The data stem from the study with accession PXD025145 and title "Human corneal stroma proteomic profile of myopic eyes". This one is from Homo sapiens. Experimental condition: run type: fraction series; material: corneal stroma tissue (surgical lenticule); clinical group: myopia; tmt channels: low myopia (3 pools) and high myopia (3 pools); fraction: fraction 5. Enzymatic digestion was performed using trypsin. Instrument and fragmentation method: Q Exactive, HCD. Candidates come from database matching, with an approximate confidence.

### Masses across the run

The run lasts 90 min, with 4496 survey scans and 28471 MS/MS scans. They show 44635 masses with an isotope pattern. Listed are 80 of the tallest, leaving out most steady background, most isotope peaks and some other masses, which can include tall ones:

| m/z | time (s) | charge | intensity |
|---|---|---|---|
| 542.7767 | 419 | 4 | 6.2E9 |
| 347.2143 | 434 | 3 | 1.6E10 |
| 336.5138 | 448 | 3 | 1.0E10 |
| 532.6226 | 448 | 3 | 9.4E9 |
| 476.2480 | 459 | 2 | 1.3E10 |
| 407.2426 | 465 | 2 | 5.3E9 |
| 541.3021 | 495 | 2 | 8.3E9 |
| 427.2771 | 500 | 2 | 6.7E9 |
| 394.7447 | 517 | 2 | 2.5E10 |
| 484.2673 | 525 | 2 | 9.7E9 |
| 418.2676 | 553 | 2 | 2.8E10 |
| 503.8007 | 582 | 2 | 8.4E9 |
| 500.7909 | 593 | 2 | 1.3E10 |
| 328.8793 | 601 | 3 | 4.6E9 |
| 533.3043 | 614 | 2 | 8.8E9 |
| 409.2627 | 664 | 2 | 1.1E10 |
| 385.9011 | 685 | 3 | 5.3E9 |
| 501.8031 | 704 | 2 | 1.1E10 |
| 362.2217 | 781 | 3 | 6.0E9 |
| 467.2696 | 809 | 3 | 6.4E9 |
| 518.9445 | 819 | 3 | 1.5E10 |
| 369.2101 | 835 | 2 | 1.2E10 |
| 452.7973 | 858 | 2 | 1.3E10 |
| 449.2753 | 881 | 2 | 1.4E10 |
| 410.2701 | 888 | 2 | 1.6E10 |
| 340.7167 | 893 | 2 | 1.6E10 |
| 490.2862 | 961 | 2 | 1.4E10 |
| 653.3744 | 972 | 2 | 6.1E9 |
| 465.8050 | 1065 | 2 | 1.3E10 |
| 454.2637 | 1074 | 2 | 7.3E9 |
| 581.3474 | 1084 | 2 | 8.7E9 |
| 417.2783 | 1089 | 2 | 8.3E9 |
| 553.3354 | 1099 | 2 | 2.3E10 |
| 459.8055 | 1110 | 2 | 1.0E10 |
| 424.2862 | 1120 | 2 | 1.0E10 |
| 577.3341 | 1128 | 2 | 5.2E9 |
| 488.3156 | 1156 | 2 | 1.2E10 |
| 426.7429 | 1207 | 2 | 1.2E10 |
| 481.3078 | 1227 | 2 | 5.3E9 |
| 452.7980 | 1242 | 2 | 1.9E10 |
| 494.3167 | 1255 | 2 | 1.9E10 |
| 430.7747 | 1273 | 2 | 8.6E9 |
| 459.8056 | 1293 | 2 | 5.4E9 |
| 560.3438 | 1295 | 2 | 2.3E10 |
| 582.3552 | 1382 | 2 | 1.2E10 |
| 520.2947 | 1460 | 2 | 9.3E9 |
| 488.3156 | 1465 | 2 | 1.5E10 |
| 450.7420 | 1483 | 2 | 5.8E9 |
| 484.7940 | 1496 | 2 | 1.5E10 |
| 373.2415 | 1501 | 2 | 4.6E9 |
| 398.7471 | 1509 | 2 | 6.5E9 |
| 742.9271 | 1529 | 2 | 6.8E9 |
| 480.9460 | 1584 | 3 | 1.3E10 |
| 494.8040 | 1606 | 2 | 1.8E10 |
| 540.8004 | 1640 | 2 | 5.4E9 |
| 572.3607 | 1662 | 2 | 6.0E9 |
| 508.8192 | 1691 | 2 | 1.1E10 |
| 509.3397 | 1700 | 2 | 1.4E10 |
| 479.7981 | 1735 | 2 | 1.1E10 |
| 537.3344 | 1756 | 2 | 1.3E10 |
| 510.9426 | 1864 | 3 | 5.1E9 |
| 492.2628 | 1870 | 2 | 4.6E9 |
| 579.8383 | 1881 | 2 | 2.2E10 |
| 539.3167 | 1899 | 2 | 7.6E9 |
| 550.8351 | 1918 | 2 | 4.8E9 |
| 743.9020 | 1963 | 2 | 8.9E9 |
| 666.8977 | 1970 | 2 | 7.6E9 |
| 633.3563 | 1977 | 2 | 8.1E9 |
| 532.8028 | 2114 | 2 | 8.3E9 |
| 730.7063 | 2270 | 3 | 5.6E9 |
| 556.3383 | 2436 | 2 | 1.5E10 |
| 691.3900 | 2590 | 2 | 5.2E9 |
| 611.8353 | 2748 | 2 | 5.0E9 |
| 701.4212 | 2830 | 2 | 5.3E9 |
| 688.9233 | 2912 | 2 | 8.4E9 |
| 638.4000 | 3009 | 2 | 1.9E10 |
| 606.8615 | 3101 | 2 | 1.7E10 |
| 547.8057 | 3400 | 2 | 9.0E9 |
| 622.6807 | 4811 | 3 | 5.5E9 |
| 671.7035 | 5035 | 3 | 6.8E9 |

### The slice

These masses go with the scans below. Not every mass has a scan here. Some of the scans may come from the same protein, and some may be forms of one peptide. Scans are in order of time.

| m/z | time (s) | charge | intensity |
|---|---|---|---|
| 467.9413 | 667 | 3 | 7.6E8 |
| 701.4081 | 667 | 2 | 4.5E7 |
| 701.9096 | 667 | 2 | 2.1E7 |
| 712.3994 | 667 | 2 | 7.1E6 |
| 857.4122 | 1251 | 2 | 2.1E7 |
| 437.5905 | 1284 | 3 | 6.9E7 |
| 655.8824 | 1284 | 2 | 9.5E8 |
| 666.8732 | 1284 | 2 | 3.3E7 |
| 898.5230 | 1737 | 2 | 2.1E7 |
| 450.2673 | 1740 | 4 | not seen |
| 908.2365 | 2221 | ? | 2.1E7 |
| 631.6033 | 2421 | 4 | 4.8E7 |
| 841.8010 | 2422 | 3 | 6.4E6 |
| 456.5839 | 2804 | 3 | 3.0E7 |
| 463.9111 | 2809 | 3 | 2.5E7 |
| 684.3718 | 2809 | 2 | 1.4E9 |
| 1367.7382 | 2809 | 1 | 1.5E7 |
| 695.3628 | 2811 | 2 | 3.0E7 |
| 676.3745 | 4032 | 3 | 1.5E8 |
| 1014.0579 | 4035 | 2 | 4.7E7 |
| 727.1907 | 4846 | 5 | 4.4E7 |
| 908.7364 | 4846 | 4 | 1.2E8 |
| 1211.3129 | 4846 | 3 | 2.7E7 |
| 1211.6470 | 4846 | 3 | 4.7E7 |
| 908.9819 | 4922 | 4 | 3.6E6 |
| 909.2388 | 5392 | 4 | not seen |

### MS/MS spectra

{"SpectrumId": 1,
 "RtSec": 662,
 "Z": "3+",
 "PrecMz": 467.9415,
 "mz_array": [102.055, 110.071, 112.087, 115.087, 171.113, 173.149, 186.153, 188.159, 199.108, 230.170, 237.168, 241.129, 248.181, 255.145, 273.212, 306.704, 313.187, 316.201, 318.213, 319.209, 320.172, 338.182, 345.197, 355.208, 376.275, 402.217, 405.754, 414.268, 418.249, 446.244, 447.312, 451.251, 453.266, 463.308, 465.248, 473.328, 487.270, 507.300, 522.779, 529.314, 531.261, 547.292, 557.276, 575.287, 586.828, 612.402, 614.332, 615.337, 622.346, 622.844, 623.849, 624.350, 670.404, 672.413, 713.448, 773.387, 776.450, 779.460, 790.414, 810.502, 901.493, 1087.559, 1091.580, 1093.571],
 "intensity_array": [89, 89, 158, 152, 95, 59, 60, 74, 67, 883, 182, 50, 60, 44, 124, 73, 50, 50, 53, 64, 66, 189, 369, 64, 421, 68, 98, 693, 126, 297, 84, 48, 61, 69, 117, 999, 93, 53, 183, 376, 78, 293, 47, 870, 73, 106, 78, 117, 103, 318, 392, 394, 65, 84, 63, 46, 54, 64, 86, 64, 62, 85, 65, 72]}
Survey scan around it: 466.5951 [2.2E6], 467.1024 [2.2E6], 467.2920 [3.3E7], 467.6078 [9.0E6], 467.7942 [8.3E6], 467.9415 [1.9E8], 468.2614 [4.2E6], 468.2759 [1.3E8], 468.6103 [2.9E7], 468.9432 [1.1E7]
Match: [+229.1629]-DTEPTRPK[+229.1629]
Estimated probability: 0.99
Fragment annotation:
| m/z | ion |
|---|---|
| 102.055 | E immonium |
| 112.087 | R-NH3 immonium |
| 171.113 | internal-PT-CO |
| 199.108 | internal-PT |
| 230.170 | intact tag |
| 237.168 | y2²⁺ |
| 306.704 | y3-NH3²⁺ |
| 345.197 | b1 |
| 355.208 | internal-PTR |
| 376.275 | y1 |
| 405.754 | y5-NH3²⁺ |
| 414.268 | y5²⁺ |
| 418.249 | a2 |
| 446.244 | b2 |
| 465.248 | b6²⁺ |
| 473.328 | y2 |
| 529.314 | y7²⁺ |
| 547.292 | a3 |
| 557.276 | b3-H2O |
| 575.287 | b3 |
| 612.402 | y3-NH3 |
| 713.448 | y4-NH3 |
| 773.387 | b5 |
| 810.502 | y5-NH3 |

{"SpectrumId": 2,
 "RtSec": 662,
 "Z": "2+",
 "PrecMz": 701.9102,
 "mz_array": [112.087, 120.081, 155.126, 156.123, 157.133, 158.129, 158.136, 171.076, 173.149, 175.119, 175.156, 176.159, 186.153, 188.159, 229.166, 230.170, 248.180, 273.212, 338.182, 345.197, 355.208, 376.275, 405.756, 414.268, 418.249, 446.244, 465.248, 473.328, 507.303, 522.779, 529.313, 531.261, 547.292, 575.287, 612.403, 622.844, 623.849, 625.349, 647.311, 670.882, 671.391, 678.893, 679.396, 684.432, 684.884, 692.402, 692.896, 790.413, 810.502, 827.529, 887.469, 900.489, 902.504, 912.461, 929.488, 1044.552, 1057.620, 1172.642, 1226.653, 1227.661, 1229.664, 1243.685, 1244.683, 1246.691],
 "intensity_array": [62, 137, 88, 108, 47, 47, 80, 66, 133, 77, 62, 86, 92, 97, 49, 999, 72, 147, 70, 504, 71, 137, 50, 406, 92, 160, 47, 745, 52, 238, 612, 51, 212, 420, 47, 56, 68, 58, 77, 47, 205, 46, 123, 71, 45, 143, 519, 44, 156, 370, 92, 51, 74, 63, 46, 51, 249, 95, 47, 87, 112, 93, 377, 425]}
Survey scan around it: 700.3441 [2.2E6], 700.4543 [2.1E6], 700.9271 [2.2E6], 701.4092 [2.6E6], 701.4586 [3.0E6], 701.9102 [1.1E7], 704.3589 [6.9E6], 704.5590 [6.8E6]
Match: [+229.1629]-DTEPTRPK[+229.1629] isolated at M+1
Estimated probability: 0.95
Fragment annotation:
| m/z | ion |
|---|---|
| 112.087 | R-NH3 immonium |
| 230.170 | intact tag |
| 345.197 | b1 |
| 355.208 | internal-PTR |
| 376.275 | y1 |
| 405.756 | y5-NH3²⁺ |
| 414.268 | y5²⁺ |
| 418.249 | a2 |
| 446.244 | b2 |
| 465.248 | b6²⁺ |
| 473.328 | y2 |
| 529.313 | y7²⁺ |
| 547.292 | a3 |
| 575.287 | b3 |
| 612.403 | y3-NH3 |
| 692.402 | parent-H2O²⁺ |
| 692.896 | parent-NH3²⁺ |
| 810.502 | y5-NH3 |
| 827.529 | y5 |
| 912.461 | b6-NH3 |
| 929.488 | b6 |
| 1057.620 | y7 |

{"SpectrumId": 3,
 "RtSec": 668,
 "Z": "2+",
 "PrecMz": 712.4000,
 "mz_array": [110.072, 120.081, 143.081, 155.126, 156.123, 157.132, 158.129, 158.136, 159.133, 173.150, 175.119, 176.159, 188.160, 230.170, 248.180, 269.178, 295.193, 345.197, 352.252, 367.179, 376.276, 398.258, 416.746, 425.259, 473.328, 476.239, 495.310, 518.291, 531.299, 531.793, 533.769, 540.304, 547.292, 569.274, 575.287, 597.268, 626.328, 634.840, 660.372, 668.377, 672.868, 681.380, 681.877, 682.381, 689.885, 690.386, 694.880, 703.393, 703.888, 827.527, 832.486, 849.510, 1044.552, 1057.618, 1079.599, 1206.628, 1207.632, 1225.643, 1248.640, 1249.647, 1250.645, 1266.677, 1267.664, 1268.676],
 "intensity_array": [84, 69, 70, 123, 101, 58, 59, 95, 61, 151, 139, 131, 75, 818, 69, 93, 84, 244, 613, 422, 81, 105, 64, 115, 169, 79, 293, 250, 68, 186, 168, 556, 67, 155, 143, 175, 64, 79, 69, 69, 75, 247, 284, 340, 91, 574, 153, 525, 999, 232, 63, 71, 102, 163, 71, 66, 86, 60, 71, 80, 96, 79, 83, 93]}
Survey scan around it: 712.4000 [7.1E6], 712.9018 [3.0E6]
Match: no peptide assigned

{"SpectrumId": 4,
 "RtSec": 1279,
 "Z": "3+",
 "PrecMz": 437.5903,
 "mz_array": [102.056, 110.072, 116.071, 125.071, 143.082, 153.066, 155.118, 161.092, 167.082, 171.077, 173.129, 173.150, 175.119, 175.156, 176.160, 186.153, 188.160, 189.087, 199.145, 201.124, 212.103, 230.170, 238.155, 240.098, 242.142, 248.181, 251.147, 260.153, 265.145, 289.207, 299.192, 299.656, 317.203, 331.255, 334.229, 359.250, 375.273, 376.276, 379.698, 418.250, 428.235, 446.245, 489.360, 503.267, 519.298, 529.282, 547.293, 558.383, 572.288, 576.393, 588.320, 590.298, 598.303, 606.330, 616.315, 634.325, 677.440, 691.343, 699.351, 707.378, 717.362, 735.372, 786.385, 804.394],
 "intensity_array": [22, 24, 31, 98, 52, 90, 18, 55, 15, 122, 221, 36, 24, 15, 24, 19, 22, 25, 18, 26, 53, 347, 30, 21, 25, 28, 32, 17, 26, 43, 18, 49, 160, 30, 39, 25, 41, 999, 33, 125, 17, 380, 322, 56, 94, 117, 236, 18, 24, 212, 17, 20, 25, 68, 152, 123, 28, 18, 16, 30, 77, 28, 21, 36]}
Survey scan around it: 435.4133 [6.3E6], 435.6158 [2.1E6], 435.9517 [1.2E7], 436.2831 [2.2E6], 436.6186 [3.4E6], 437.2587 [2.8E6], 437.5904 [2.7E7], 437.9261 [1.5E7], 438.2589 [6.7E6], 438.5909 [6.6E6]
Match: [+229.1629]-SETSTSLK[+229.1629]
Estimated probability: 0.99
Fragment annotation:
| m/z | ion |
|---|---|
| 102.056 | E immonium |
| 161.092 | internal-TS-CO |
| 171.077 | internal-TS-H2O |
| 173.129 | internal-SL-CO |
| 189.087 | internal-TS |
| 201.124 | internal-SL |
| 230.170 | intact tag |
| 289.207 | a1 |
| 317.203 | b1 |
| 359.250 | y1-NH3 |
| 376.276 | y1 |
| 418.250 | a2 |
| 428.235 | b2-H2O |
| 446.245 | b2 |
| 489.360 | y2 |
| 519.298 | a3 |
| 529.282 | b3-H2O |
| 547.293 | b3 |
| 558.383 | y3-H2O |
| 576.393 | y3 |
| 606.330 | a4 |
| 616.315 | b4-H2O |
| 634.325 | b4 |
| 677.440 | y4 |
| 707.378 | a5 |
| 717.362 | b5-H2O |
| 735.372 | b5 |
| 804.394 | b6-H2O |

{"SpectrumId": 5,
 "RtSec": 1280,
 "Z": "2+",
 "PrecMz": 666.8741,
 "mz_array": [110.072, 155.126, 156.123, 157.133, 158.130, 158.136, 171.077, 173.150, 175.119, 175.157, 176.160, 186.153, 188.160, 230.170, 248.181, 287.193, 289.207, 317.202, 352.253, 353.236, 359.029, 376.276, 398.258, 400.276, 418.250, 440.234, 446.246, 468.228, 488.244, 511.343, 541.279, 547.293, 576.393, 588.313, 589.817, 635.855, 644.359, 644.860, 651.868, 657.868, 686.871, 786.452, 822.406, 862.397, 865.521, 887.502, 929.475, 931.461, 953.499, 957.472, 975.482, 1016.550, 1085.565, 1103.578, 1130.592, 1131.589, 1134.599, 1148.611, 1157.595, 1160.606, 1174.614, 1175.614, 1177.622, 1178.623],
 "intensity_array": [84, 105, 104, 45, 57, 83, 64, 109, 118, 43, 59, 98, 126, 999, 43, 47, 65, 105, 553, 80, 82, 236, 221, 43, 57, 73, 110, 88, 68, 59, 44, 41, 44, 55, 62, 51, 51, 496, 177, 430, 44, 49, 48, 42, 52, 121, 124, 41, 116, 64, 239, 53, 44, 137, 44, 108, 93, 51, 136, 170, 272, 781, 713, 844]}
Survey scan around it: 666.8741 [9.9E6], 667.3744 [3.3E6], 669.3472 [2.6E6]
Match: no confident match

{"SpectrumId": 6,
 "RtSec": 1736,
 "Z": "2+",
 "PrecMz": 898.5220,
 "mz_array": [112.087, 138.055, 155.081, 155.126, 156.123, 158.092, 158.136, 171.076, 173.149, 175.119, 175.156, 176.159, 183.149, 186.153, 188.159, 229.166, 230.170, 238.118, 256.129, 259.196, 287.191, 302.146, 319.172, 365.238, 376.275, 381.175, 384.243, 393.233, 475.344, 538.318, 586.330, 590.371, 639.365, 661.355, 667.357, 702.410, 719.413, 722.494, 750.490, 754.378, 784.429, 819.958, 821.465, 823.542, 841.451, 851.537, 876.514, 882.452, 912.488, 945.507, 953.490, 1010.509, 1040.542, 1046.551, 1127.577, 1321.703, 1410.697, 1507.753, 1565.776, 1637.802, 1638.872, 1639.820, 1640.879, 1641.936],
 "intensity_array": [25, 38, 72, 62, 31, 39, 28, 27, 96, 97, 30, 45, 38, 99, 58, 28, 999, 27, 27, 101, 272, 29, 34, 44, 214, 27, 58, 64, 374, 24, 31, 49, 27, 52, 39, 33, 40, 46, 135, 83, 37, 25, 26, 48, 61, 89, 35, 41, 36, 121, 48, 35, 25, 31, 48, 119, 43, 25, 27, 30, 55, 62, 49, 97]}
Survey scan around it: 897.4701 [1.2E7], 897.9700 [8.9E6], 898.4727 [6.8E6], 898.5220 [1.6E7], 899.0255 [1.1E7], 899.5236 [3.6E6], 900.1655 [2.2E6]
Match: [+229.1629]-YK[+229.1629]TPEEDVK[+229.1629]
Estimated probability: 0.99
Fragment annotation:
| m/z | ion |
|---|---|
| 230.170 | intact tag |
| 365.238 | a1 |
| 376.275 | y1 |
| 393.233 | b1 |
| 475.344 | y2 |
| 590.371 | y3 |
| 661.355 | b7²⁺ |
| 702.410 | y8²⁺ |
| 719.413 | y4 |
| 722.494 | a2 |
| 750.490 | b2 |
| 823.542 | a3 |
| 851.537 | b3 |
| 945.507 | y6 |
| 1046.551 | y7 |
| 1321.703 | b7 |
Likely also present: [+229.1629]-GPPGESGAAGPTGPIGSR [z=2] - y1 175.119, y3 319.172, b2 384.243, b4 538.318, y6 586.330, b5 667.357, y8 784.429, y9 841.451, b8 882.452, y10 912.488, b9 953.490, b10 1010.509, y12 1040.542, y13 1127.577, y16 1410.697, y17 1507.753

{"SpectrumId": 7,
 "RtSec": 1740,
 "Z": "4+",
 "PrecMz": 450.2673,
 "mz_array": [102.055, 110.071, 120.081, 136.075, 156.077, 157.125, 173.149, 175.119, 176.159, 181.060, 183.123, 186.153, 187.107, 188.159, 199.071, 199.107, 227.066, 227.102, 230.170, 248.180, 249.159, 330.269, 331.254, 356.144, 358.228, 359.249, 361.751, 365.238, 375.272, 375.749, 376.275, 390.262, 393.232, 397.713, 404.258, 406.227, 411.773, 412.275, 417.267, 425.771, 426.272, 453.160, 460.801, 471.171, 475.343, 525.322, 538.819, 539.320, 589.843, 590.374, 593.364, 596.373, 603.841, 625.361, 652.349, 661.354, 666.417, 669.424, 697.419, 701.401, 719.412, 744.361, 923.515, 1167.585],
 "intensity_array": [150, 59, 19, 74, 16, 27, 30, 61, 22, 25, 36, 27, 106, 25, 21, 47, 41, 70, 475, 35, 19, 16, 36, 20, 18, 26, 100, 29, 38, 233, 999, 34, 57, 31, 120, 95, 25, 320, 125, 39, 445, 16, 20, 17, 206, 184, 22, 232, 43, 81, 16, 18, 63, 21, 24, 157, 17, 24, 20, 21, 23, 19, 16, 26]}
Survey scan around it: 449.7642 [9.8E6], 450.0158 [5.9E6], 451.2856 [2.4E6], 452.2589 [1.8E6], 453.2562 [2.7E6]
Match: [+229.1629]-YK[+229.1629]TPEEDVK[+229.1629] isolated at M+2
Estimated probability: 0.99
Fragment annotation:
| m/z | ion |
|---|---|
| 102.055 | E immonium |
| 136.075 | Y immonium |
| 199.107 | internal-TP |
| 227.102 | internal-PE |
| 230.170 | intact tag |
| 356.144 | internal-PEE |
| 359.249 | y1-NH3 |
| 365.238 | a1 |
| 375.749 | b2²⁺ |
| 376.275 | y1 |
| 393.232 | b1 |
| 417.267 | b3-H2O²⁺ |
| 426.272 | b3²⁺ |
| 471.171 | internal-PEED |
| 475.343 | y2 |
| 539.320 | b5²⁺ |
| 590.374 | y3 |
| 603.841 | b6²⁺ |
| 652.349 | b7-H2O²⁺ |
| 661.354 | b7²⁺ |
| 701.401 | y4-H2O |
| 719.412 | y4 |

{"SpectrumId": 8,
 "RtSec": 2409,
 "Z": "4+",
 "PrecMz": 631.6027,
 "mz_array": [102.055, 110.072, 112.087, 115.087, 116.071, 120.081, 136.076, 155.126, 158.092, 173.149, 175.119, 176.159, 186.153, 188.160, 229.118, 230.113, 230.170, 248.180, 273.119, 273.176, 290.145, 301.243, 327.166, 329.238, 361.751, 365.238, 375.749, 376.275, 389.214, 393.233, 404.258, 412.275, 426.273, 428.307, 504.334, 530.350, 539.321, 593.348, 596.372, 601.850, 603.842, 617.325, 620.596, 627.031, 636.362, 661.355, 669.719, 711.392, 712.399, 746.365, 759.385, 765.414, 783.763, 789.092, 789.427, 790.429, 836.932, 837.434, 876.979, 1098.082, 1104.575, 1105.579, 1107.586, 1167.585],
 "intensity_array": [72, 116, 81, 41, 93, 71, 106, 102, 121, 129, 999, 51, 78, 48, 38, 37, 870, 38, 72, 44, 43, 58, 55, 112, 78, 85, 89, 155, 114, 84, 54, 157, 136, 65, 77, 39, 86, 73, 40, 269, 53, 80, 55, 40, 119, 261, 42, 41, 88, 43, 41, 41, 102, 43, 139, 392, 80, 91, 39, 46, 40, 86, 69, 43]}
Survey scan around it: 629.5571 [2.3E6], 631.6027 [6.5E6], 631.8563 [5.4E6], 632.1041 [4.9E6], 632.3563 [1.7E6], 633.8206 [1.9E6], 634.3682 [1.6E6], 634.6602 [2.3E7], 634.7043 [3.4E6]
Match: [+229.1629]-YK[+229.1629]TPEEDVK[+229.1629]EVEVDR
Estimated probability: 0.99
Fragment annotation:
| m/z | ion |
|---|---|
| 102.055 | E immonium |
| 112.087 | R-NH3 immonium |
| 136.076 | Y immonium |
| 158.092 | y1-NH3 |
| 175.119 | y1 |
| 229.118 | internal-EV |
| 230.170 | intact tag |
| 273.119 | y2-NH3 |
| 290.145 | y2 |
| 365.238 | a1 |
| 375.749 | b2²⁺ |
| 389.214 | y3 |
| 393.233 | b1 |
| 426.273 | b3²⁺ |
| 539.321 | b5²⁺ |
| 593.348 | b9³⁺ |
| 601.850 | y8²⁺ |
| 603.842 | b6²⁺ |
| 617.325 | y5 |
| 636.362 | b10³⁺ |
| 661.355 | b7²⁺ |
| 712.399 | b12³⁺ |
| 746.365 | y6 |
| 783.763 | b14³⁺ |
| 836.932 | y12²⁺ |
| 837.434 | y12²⁺ iso1 |

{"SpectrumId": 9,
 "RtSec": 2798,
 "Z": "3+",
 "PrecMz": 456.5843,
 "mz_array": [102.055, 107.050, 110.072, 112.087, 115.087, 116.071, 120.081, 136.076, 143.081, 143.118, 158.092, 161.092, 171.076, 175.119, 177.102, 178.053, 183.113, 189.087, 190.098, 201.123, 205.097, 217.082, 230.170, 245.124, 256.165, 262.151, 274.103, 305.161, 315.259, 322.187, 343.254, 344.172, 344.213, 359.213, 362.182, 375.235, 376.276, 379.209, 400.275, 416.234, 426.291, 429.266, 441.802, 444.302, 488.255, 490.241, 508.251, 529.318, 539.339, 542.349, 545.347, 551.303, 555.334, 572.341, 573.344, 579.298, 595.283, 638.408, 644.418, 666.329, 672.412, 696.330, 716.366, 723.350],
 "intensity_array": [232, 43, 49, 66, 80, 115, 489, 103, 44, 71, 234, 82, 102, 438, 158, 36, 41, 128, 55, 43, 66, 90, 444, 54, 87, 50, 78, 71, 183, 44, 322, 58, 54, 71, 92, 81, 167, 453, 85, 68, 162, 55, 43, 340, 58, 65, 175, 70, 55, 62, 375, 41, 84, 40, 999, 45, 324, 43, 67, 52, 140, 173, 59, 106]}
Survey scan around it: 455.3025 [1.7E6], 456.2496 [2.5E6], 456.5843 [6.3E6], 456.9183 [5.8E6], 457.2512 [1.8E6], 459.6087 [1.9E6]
Match: [+229.1629]-ITEVTSEGFR
Estimated probability: 0.99
Fragment annotation:
| m/z | ion |
|---|---|
| 102.055 | E immonium |
| 112.087 | R-NH3 immonium |
| 120.081 | F immonium |
| 158.092 | y1-NH3 |
| 161.092 | internal-TS-CO |
| 171.076 | internal-TS-H2O |
| 175.119 | y1 |
| 177.102 | internal-GF-CO |
| 183.113 | internal-VT-H2O |
| 189.087 | internal-TS |
| 201.123 | internal-VT |
| 205.097 | internal-GF |
| 217.082 | internal-SE |
| 230.170 | intact tag |
| 274.103 | internal-SEG |
| 305.161 | y2-NH3 |
| 315.259 | a1 |
| 322.187 | y2 |
| 343.254 | b1 |
| 362.182 | y3-NH3 |
| 379.209 | y3 |
| 426.291 | b2-H2O |
| 444.302 | b2 |
| 490.241 | y4-H2O |
| 508.251 | y4 |
| 545.347 | a3 |
| 555.334 | b3-H2O |
| 573.344 | b3 |
| 595.283 | y5 |
| 644.418 | a4 |
| 672.412 | b4 |
| 696.330 | y6 |

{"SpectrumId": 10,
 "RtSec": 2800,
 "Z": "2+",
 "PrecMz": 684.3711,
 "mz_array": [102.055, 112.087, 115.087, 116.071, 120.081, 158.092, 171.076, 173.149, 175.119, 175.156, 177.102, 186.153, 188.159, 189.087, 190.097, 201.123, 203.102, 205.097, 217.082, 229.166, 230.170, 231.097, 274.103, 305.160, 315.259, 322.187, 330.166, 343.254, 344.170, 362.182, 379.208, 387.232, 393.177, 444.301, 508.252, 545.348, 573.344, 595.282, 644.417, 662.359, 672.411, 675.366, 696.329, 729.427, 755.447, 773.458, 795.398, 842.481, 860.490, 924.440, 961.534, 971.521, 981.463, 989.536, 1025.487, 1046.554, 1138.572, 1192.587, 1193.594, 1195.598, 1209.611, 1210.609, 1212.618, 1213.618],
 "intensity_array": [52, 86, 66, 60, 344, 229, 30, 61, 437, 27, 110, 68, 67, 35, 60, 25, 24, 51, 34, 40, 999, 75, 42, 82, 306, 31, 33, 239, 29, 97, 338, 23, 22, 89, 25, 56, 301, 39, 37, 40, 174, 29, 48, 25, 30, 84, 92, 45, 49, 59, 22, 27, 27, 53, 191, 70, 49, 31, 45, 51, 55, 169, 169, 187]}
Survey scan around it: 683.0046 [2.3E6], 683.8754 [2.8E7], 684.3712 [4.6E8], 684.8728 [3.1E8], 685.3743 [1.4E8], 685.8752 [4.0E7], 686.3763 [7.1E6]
The same neutral mass as scan 9, at another charge and at about the same time. The peaks in common include that scan's b3, b4, y1, y2, y3, y4, y5 and y6.
Match: [+229.1629]-ITEVTSEGFR
Estimated probability: 0.99
Fragment annotation:
| m/z | ion |
|---|---|
| 102.055 | E immonium |
| 112.087 | R-NH3 immonium |
| 120.081 | F immonium |
| 158.092 | y1-NH3 |
| 171.076 | internal-TS-H2O |
| 175.119 | y1 |
| 177.102 | internal-GF-CO |
| 189.087 | internal-TS |
| 201.123 | internal-VT |
| 203.102 | internal-TE-CO |
| 205.097 | internal-GF |
| 217.082 | internal-SE |
| 230.170 | intact tag |
| 231.097 | internal-TE |
| 274.103 | internal-SEG |
| 305.160 | y2-NH3 |
| 315.259 | a1 |
| 322.187 | y2 |
| 330.166 | internal-TEV |
| 343.254 | b1 |
| 362.182 | y3-NH3 |
| 379.208 | y3 |
| 444.301 | b2 |
| 508.252 | y4 |
| 545.348 | a3 |
| 573.344 | b3 |
| 595.282 | y5 |
| 644.417 | a4 |
| 672.411 | b4 |
| 675.366 | parent-H2O²⁺ |
| 696.329 | y6 |
| 755.447 | b5-H2O |
| 773.458 | b5 |
| 795.398 | y7 |
| 842.481 | b6-H2O |
| 860.490 | b6 |
| 924.440 | y8 |
| 961.534 | a7 |
| 971.521 | b7-H2O |
| 989.536 | b7 |
| 1025.487 | y9 |
| 1046.554 | b8 |

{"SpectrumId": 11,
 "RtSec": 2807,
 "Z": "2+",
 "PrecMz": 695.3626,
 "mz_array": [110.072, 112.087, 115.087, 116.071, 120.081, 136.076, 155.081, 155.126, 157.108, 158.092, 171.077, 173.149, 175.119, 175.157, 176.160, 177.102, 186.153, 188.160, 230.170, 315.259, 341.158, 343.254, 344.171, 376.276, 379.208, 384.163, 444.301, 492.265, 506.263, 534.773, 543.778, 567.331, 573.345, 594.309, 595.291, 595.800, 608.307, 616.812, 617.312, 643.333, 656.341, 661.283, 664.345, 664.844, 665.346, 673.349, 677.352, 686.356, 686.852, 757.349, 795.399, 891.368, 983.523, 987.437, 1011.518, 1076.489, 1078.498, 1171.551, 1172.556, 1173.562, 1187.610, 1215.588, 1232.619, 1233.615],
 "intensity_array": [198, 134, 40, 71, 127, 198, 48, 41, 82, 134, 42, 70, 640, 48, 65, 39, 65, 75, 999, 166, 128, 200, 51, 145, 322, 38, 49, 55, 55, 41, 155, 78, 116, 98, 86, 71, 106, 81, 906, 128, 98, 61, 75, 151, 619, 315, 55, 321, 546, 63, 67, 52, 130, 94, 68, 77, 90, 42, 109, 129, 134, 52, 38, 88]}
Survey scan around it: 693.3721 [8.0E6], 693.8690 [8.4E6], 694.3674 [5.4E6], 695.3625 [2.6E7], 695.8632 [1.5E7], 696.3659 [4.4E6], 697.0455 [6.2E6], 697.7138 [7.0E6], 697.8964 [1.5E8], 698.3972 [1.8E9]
Against scan 9, this peptide measures about 21.98 Da heavier. Shared peaks include scan 9's b1, b2, y1 and y3.
Match: [+229.1629]-ITEVTSEGFR with a sodium ion in place of a proton (+21.982 Da) (unlocalised)
Estimated probability: 0.90
Fragment annotation:
| m/z | ion |
|---|---|
| 112.087 | R-NH3 immonium |
| 120.081 | F immonium |
| 157.108 | y1-H2O |
| 158.092 | y1-NH3 |
| 175.119 | y1 |
| 230.170 | intact tag |
| 315.259 | a1 |
| 343.254 | b1 |
| 379.208 | y3 |
| 444.301 | b2 |
| 567.331 | a3 |
| 686.356 | parent-H2O²⁺ |
| 686.852 | parent-NH3²⁺ |
| 795.399 | y7 |
| 983.523 | a7 |
| 1011.518 | b7 |

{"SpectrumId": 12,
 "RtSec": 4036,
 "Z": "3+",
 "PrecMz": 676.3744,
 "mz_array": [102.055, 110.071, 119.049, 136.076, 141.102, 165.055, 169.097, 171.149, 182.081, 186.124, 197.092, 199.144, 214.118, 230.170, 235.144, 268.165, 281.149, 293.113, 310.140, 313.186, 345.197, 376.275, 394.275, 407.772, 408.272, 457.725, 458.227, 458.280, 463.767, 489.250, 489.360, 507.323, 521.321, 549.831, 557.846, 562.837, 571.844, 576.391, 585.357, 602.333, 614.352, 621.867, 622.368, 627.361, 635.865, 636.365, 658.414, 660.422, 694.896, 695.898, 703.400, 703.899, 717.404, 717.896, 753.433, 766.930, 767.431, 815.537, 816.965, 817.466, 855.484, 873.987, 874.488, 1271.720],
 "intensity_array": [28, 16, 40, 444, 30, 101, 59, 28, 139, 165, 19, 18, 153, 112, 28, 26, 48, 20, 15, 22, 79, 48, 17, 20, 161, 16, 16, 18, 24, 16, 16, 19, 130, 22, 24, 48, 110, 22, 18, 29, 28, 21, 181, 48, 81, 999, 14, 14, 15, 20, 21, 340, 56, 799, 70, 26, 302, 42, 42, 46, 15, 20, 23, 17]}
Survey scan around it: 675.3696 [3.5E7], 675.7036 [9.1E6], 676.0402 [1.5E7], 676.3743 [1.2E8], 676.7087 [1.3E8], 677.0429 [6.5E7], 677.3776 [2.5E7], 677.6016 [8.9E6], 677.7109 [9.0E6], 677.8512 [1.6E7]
Match: [+229.1629]-DLK[+229.1629]PETEYVVNVY
Estimated probability: 0.99
Fragment annotation:
| m/z | ion |
|---|---|
| 102.055 | E immonium |
| 136.076 | Y immonium |
| 171.149 | internal-VV-CO |
| 182.081 | y1 |
| 186.124 | internal-VN-CO |
| 199.144 | internal-VV |
| 214.118 | internal-VN |
| 230.170 | intact tag |
| 281.149 | y2 |
| 293.113 | internal-EY |
| 313.186 | internal-VVN |
| 345.197 | b1 |
| 408.272 | b3²⁺ |
| 458.280 | b2 |
| 521.321 | b5²⁺ |
| 562.837 | b6-H2O²⁺ |
| 571.844 | b6²⁺ |
| 627.361 | b7-H2O²⁺ |
| 636.365 | b7²⁺ |
| 717.896 | b8²⁺ |
| 767.431 | b9²⁺ |
| 815.537 | b3 |
| 816.965 | b10²⁺ |
| 817.466 | b10²⁺ iso1 |
| 873.987 | b11²⁺ |
| 874.488 | b11²⁺ iso1 |
| 1271.720 | b7 |

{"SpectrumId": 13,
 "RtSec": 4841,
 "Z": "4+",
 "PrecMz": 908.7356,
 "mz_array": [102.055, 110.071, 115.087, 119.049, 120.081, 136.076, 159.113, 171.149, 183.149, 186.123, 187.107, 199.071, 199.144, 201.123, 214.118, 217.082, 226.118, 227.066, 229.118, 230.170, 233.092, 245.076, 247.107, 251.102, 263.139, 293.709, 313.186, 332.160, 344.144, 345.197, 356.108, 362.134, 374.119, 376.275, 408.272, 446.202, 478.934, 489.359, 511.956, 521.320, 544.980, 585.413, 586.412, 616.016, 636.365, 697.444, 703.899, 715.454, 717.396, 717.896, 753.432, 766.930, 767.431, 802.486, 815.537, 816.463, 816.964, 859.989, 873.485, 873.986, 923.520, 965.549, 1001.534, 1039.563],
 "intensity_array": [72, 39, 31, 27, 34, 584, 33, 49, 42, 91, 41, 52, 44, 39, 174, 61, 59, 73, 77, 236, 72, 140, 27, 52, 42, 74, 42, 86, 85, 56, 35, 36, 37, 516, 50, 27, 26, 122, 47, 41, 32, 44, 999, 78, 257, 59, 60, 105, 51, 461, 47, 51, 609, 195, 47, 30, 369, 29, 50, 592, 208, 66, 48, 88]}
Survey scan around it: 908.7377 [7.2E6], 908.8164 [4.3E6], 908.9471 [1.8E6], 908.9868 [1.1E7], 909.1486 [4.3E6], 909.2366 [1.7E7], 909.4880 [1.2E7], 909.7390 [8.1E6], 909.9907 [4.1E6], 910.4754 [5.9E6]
Relative to scan 12, this peptide measures about 1604.81 Da heavier. The peaks in common include scan 12's b3, b3²⁺, b5²⁺, b7²⁺, b8²⁺, b9²⁺, b10²⁺ and b11²⁺.
Match: [+229.1629]-DLK[+229.1629]PETEYVVNVYSVVEDEYSEPLK[+229.1629]
Estimated probability: 0.99
Fragment annotation:
| m/z | ion |
|---|---|
| 102.055 | E immonium |
| 136.076 | Y immonium |
| 159.113 | internal-SV-CO |
| 171.149 | internal-VV-CO |
| 186.123 | internal-VN-CO |
| 187.107 | internal-SV |
| 199.071 | internal-SE-H2O |
| 199.144 | internal-VV |
| 201.123 | internal-VE-CO |
| 214.118 | internal-VN |
| 217.082 | internal-SE |
| 227.066 | internal-ED-H2O |
| 229.118 | internal-VE |
| 230.170 | intact tag |
| 233.092 | internal-YS-H2O |
| 245.076 | internal-ED |
| 251.102 | internal-YS |
| 263.139 | internal-YV |
| 293.709 | y3²⁺ |
| 313.186 | internal-VVN |
| 344.144 | internal-VED |
| 345.197 | b1 |
| 356.108 | internal-EDE-H2O |
| 374.119 | internal-EDE |
| 376.275 | y1 |
| 408.272 | b3²⁺ |
| 489.359 | y2 |
| 521.320 | b5²⁺ |
| 586.412 | y3 |
| 636.365 | b7²⁺ |
| 697.444 | y4-H2O |
| 715.454 | y4 |
| 717.896 | b8²⁺ |
| 767.431 | b9²⁺ |
| 802.486 | y5 |
| 815.537 | b3 |
| 816.964 | b10²⁺ |
| 873.986 | b11²⁺ |
| 923.520 | b12²⁺ |
| 965.549 | y6 |
| 1039.563 | b14-H2O²⁺ |

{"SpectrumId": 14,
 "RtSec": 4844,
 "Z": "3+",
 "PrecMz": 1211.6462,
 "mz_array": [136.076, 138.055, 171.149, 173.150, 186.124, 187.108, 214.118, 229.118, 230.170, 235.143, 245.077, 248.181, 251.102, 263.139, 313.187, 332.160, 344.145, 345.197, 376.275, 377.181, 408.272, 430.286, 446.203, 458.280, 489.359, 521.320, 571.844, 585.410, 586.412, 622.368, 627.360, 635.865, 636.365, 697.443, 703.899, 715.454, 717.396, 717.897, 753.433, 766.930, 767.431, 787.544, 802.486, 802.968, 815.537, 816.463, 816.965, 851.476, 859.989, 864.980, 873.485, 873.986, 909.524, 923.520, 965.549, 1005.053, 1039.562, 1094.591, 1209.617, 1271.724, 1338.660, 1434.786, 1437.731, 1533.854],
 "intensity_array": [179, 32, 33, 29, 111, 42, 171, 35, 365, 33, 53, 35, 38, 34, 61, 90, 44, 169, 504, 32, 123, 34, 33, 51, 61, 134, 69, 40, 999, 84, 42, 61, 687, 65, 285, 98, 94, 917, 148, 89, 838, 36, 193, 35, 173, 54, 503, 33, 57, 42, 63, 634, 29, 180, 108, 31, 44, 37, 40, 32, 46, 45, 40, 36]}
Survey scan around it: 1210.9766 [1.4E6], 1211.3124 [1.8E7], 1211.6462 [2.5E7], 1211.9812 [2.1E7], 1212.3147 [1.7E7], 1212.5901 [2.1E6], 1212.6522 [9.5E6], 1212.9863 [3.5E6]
Match: [+229.1629]-DLK[+229.1629]PETEYVVNVYSVVEDEYSEPLK[+229.1629] isolated at M+1
Estimated probability: 0.99
Fragment annotation:
| m/z | ion |
|---|---|
| 136.076 | Y immonium |
| 186.124 | internal-VN-CO |
| 187.108 | internal-SV |
| 214.118 | internal-VN |
| 229.118 | internal-VE |
| 230.170 | intact tag |
| 235.143 | internal-YV-CO |
| 245.077 | internal-ED |
| 251.102 | internal-YS |
| 263.139 | internal-YV |
| 313.187 | internal-VVN |
| 344.145 | internal-VED |
| 345.197 | b1 |
| 376.275 | y1 |
| 377.181 | internal-NVY |
| 408.272 | b3²⁺ |
| 430.286 | a2 |
| 458.280 | b2 |
| 489.359 | y2 |
| 521.320 | b5²⁺ |
| 571.844 | b6²⁺ |
| 586.412 | y3 |
| 627.360 | b7-H2O²⁺ |
| 636.365 | b7²⁺ |
| 697.443 | y4-H2O |
| 715.454 | y4 |
| 717.897 | b8²⁺ |
| 767.431 | b9²⁺ |
| 787.544 | a3 |
| 802.486 | y5 |
| 815.537 | b3 |
| 816.965 | b10²⁺ |
| 864.980 | b11-H2O²⁺ |
| 873.986 | b11²⁺ |
| 923.520 | b12²⁺ |
| 965.549 | y6 |
| 1005.053 | b13²⁺ |
| 1039.562 | b14-H2O²⁺ |
| 1094.591 | y7 |
| 1209.617 | y8 |
| 1271.724 | b7 |
| 1338.660 | y9 |
| 1434.786 | b8 |
| 1437.731 | y10 |
| 1533.854 | b9 |

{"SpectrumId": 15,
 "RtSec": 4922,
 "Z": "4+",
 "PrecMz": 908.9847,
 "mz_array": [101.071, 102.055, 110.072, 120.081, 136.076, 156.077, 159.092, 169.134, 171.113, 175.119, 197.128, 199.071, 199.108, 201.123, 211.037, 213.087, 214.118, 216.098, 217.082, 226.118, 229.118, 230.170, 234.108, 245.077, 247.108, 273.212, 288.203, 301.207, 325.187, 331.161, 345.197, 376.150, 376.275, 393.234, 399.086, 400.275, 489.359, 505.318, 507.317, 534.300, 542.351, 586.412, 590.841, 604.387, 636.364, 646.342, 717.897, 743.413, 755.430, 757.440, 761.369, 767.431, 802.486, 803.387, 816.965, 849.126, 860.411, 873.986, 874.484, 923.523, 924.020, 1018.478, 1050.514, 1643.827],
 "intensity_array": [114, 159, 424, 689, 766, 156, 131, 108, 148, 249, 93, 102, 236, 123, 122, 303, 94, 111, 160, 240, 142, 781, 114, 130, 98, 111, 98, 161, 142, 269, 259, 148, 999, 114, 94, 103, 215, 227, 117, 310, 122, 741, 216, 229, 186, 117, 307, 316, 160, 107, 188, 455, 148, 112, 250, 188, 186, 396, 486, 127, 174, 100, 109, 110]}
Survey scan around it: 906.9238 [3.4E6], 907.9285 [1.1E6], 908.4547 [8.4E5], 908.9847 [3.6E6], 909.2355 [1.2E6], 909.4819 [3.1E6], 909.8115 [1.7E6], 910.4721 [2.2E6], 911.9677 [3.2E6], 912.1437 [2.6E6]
Match: [+229.1629]-DLK[+229.1629]PETEYVVNVYSVVEDEYSEPLK[+229.1629] isolated at M+1
Estimated probability: 0.80
Fragment annotation:
| m/z | ion |
|---|---|
| 102.055 | E immonium |
| 136.076 | Y immonium |
| 230.170 | intact tag |
| 345.197 | b1 |
| 376.275 | y1 |
| 393.234 | y5-NH3²⁺ |
| 489.359 | y2 |
| 586.412 | y3 |
| 636.364 | b7²⁺ |
| 717.897 | b8²⁺ |
| 767.431 | b9²⁺ |
| 802.486 | y5 |
| 816.965 | b10²⁺ |
| 873.986 | b11²⁺ |
| 874.484 | b11²⁺ iso1 |
| 923.523 | b12²⁺ |
| 924.020 | b12²⁺ iso1 |

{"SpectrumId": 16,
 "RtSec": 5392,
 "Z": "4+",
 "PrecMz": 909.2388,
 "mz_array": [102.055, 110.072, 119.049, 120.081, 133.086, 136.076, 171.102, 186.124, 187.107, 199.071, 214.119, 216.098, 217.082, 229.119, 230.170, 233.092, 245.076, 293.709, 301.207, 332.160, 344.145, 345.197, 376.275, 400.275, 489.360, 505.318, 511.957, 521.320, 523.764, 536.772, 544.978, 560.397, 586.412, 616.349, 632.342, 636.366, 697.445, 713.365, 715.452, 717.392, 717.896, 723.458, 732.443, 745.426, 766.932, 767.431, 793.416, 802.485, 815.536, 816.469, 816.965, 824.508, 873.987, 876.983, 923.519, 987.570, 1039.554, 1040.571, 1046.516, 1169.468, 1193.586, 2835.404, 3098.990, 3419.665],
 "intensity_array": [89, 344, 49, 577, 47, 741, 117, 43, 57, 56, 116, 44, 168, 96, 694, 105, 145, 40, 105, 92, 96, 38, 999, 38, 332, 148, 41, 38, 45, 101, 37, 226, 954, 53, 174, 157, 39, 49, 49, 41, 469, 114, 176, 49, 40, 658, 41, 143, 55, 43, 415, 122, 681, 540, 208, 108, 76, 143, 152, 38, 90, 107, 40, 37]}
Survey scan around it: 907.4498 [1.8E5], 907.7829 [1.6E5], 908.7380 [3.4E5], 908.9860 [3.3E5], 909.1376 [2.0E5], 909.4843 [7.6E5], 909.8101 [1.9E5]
Match: [+229.1629]-DLK[+229.1629]PETEYVVNVYSVVEDEYSEPLK[+229.1629] isolated at M+2
Estimated probability: 0.99
Fragment annotation:
| m/z | ion |
|---|---|
| 102.055 | E immonium |
| 136.076 | Y immonium |
| 186.124 | internal-VN-CO |
| 187.107 | internal-SV |
| 199.071 | internal-SE-H2O |
| 214.119 | internal-VN |
| 217.082 | internal-SE |
| 229.119 | internal-VE |
| 230.170 | intact tag |
| 245.076 | internal-ED |
| 293.709 | y3²⁺ |
| 344.145 | internal-VED |
| 345.197 | b1 |
| 376.275 | y1 |
| 489.360 | y2 |
| 521.320 | b5²⁺ |
| 586.412 | y3 |
| 636.366 | b7²⁺ |
| 697.445 | y4-H2O |
| 715.452 | y4 |
| 717.896 | b8²⁺ |
| 767.431 | b9²⁺ |
| 802.485 | y5 |
| 815.536 | b3 |
| 816.965 | b10²⁺ |
| 873.987 | b11²⁺ |
| 923.519 | b12²⁺ |
| 1039.554 | b14-H2O²⁺ |

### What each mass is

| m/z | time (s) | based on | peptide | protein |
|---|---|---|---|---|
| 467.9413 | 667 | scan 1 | [+229.1629]-DTEPTRPK[+229.1629] | COL12A1 |
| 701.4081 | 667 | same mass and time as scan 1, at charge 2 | [+229.1629]-DTEPTRPK[+229.1629] | COL12A1 |
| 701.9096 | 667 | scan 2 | [+229.1629]-DTEPTRPK[+229.1629] isolated at M+1 | COL12A1 |
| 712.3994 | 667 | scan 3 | unlabelled | - |
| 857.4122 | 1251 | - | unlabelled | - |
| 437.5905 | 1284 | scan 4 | [+229.1629]-SETSTSLK[+229.1629] | COL12A1 |
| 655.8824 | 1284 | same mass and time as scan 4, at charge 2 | [+229.1629]-SETSTSLK[+229.1629] | COL12A1 |
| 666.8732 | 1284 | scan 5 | unlabelled | - |
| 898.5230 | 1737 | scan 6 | [+229.1629]-YK[+229.1629]TPEEDVK[+229.1629] | COL12A1 |
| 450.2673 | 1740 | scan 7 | [+229.1629]-YK[+229.1629]TPEEDVK[+229.1629] isolated at M+2 | COL12A1 |
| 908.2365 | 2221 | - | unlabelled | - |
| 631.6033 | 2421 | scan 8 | [+229.1629]-YK[+229.1629]TPEEDVK[+229.1629]EVEVDR | COL12A1 |
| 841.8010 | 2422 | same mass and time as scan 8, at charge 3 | [+229.1629]-YK[+229.1629]TPEEDVK[+229.1629]EVEVDR | COL12A1 |
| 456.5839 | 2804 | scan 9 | [+229.1629]-ITEVTSEGFR | COL12A1 |
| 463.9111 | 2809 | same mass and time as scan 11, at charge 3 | [+229.1629]-ITEVTSEGFR plus a sodium ion in place of a proton (+21.982 Da), site not determined | COL12A1 |
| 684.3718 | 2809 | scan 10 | [+229.1629]-ITEVTSEGFR | COL12A1 |
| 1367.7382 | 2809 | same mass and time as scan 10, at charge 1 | [+229.1629]-ITEVTSEGFR | COL12A1 |
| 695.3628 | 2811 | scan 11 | [+229.1629]-ITEVTSEGFR, carrying a sodium ion in place of a proton (+21.982 Da) at an undetermined site | COL12A1 |
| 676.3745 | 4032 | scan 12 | [+229.1629]-DLK[+229.1629]PETEYVVNVY | COL12A1 |
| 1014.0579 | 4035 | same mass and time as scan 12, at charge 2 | [+229.1629]-DLK[+229.1629]PETEYVVNVY | COL12A1 |
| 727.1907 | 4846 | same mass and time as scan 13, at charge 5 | [+229.1629]-DLK[+229.1629]PETEYVVNVYSVVEDEYSEPLK[+229.1629] | COL12A1 |
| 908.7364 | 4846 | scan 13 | [+229.1629]-DLK[+229.1629]PETEYVVNVYSVVEDEYSEPLK[+229.1629] | COL12A1 |
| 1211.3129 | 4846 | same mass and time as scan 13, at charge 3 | [+229.1629]-DLK[+229.1629]PETEYVVNVYSVVEDEYSEPLK[+229.1629] | COL12A1 |
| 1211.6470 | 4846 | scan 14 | [+229.1629]-DLK[+229.1629]PETEYVVNVYSVVEDEYSEPLK[+229.1629] isolated at M+1 | COL12A1 |
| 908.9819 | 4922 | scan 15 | [+229.1629]-DLK[+229.1629]PETEYVVNVYSVVEDEYSEPLK[+229.1629] isolated at M+1 (uncertain) | COL12A1, if the peptide is right |
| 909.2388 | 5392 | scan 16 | [+229.1629]-DLK[+229.1629]PETEYVVNVYSVVEDEYSEPLK[+229.1629] isolated at M+2 | COL12A1 |

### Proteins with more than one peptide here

- Scans 1, 2, 4, 6, 7, 8, 9, 10, 11, 12, 13, 14 and 16: 7 peptides of Collagen alpha-1(XII) chain (COL12A1, Q99715). These scans cover residues 1443-1467, 1512-1519, 1600-1622 and 1663-1672 of its 3063 residues. Scan 15 may belong here too.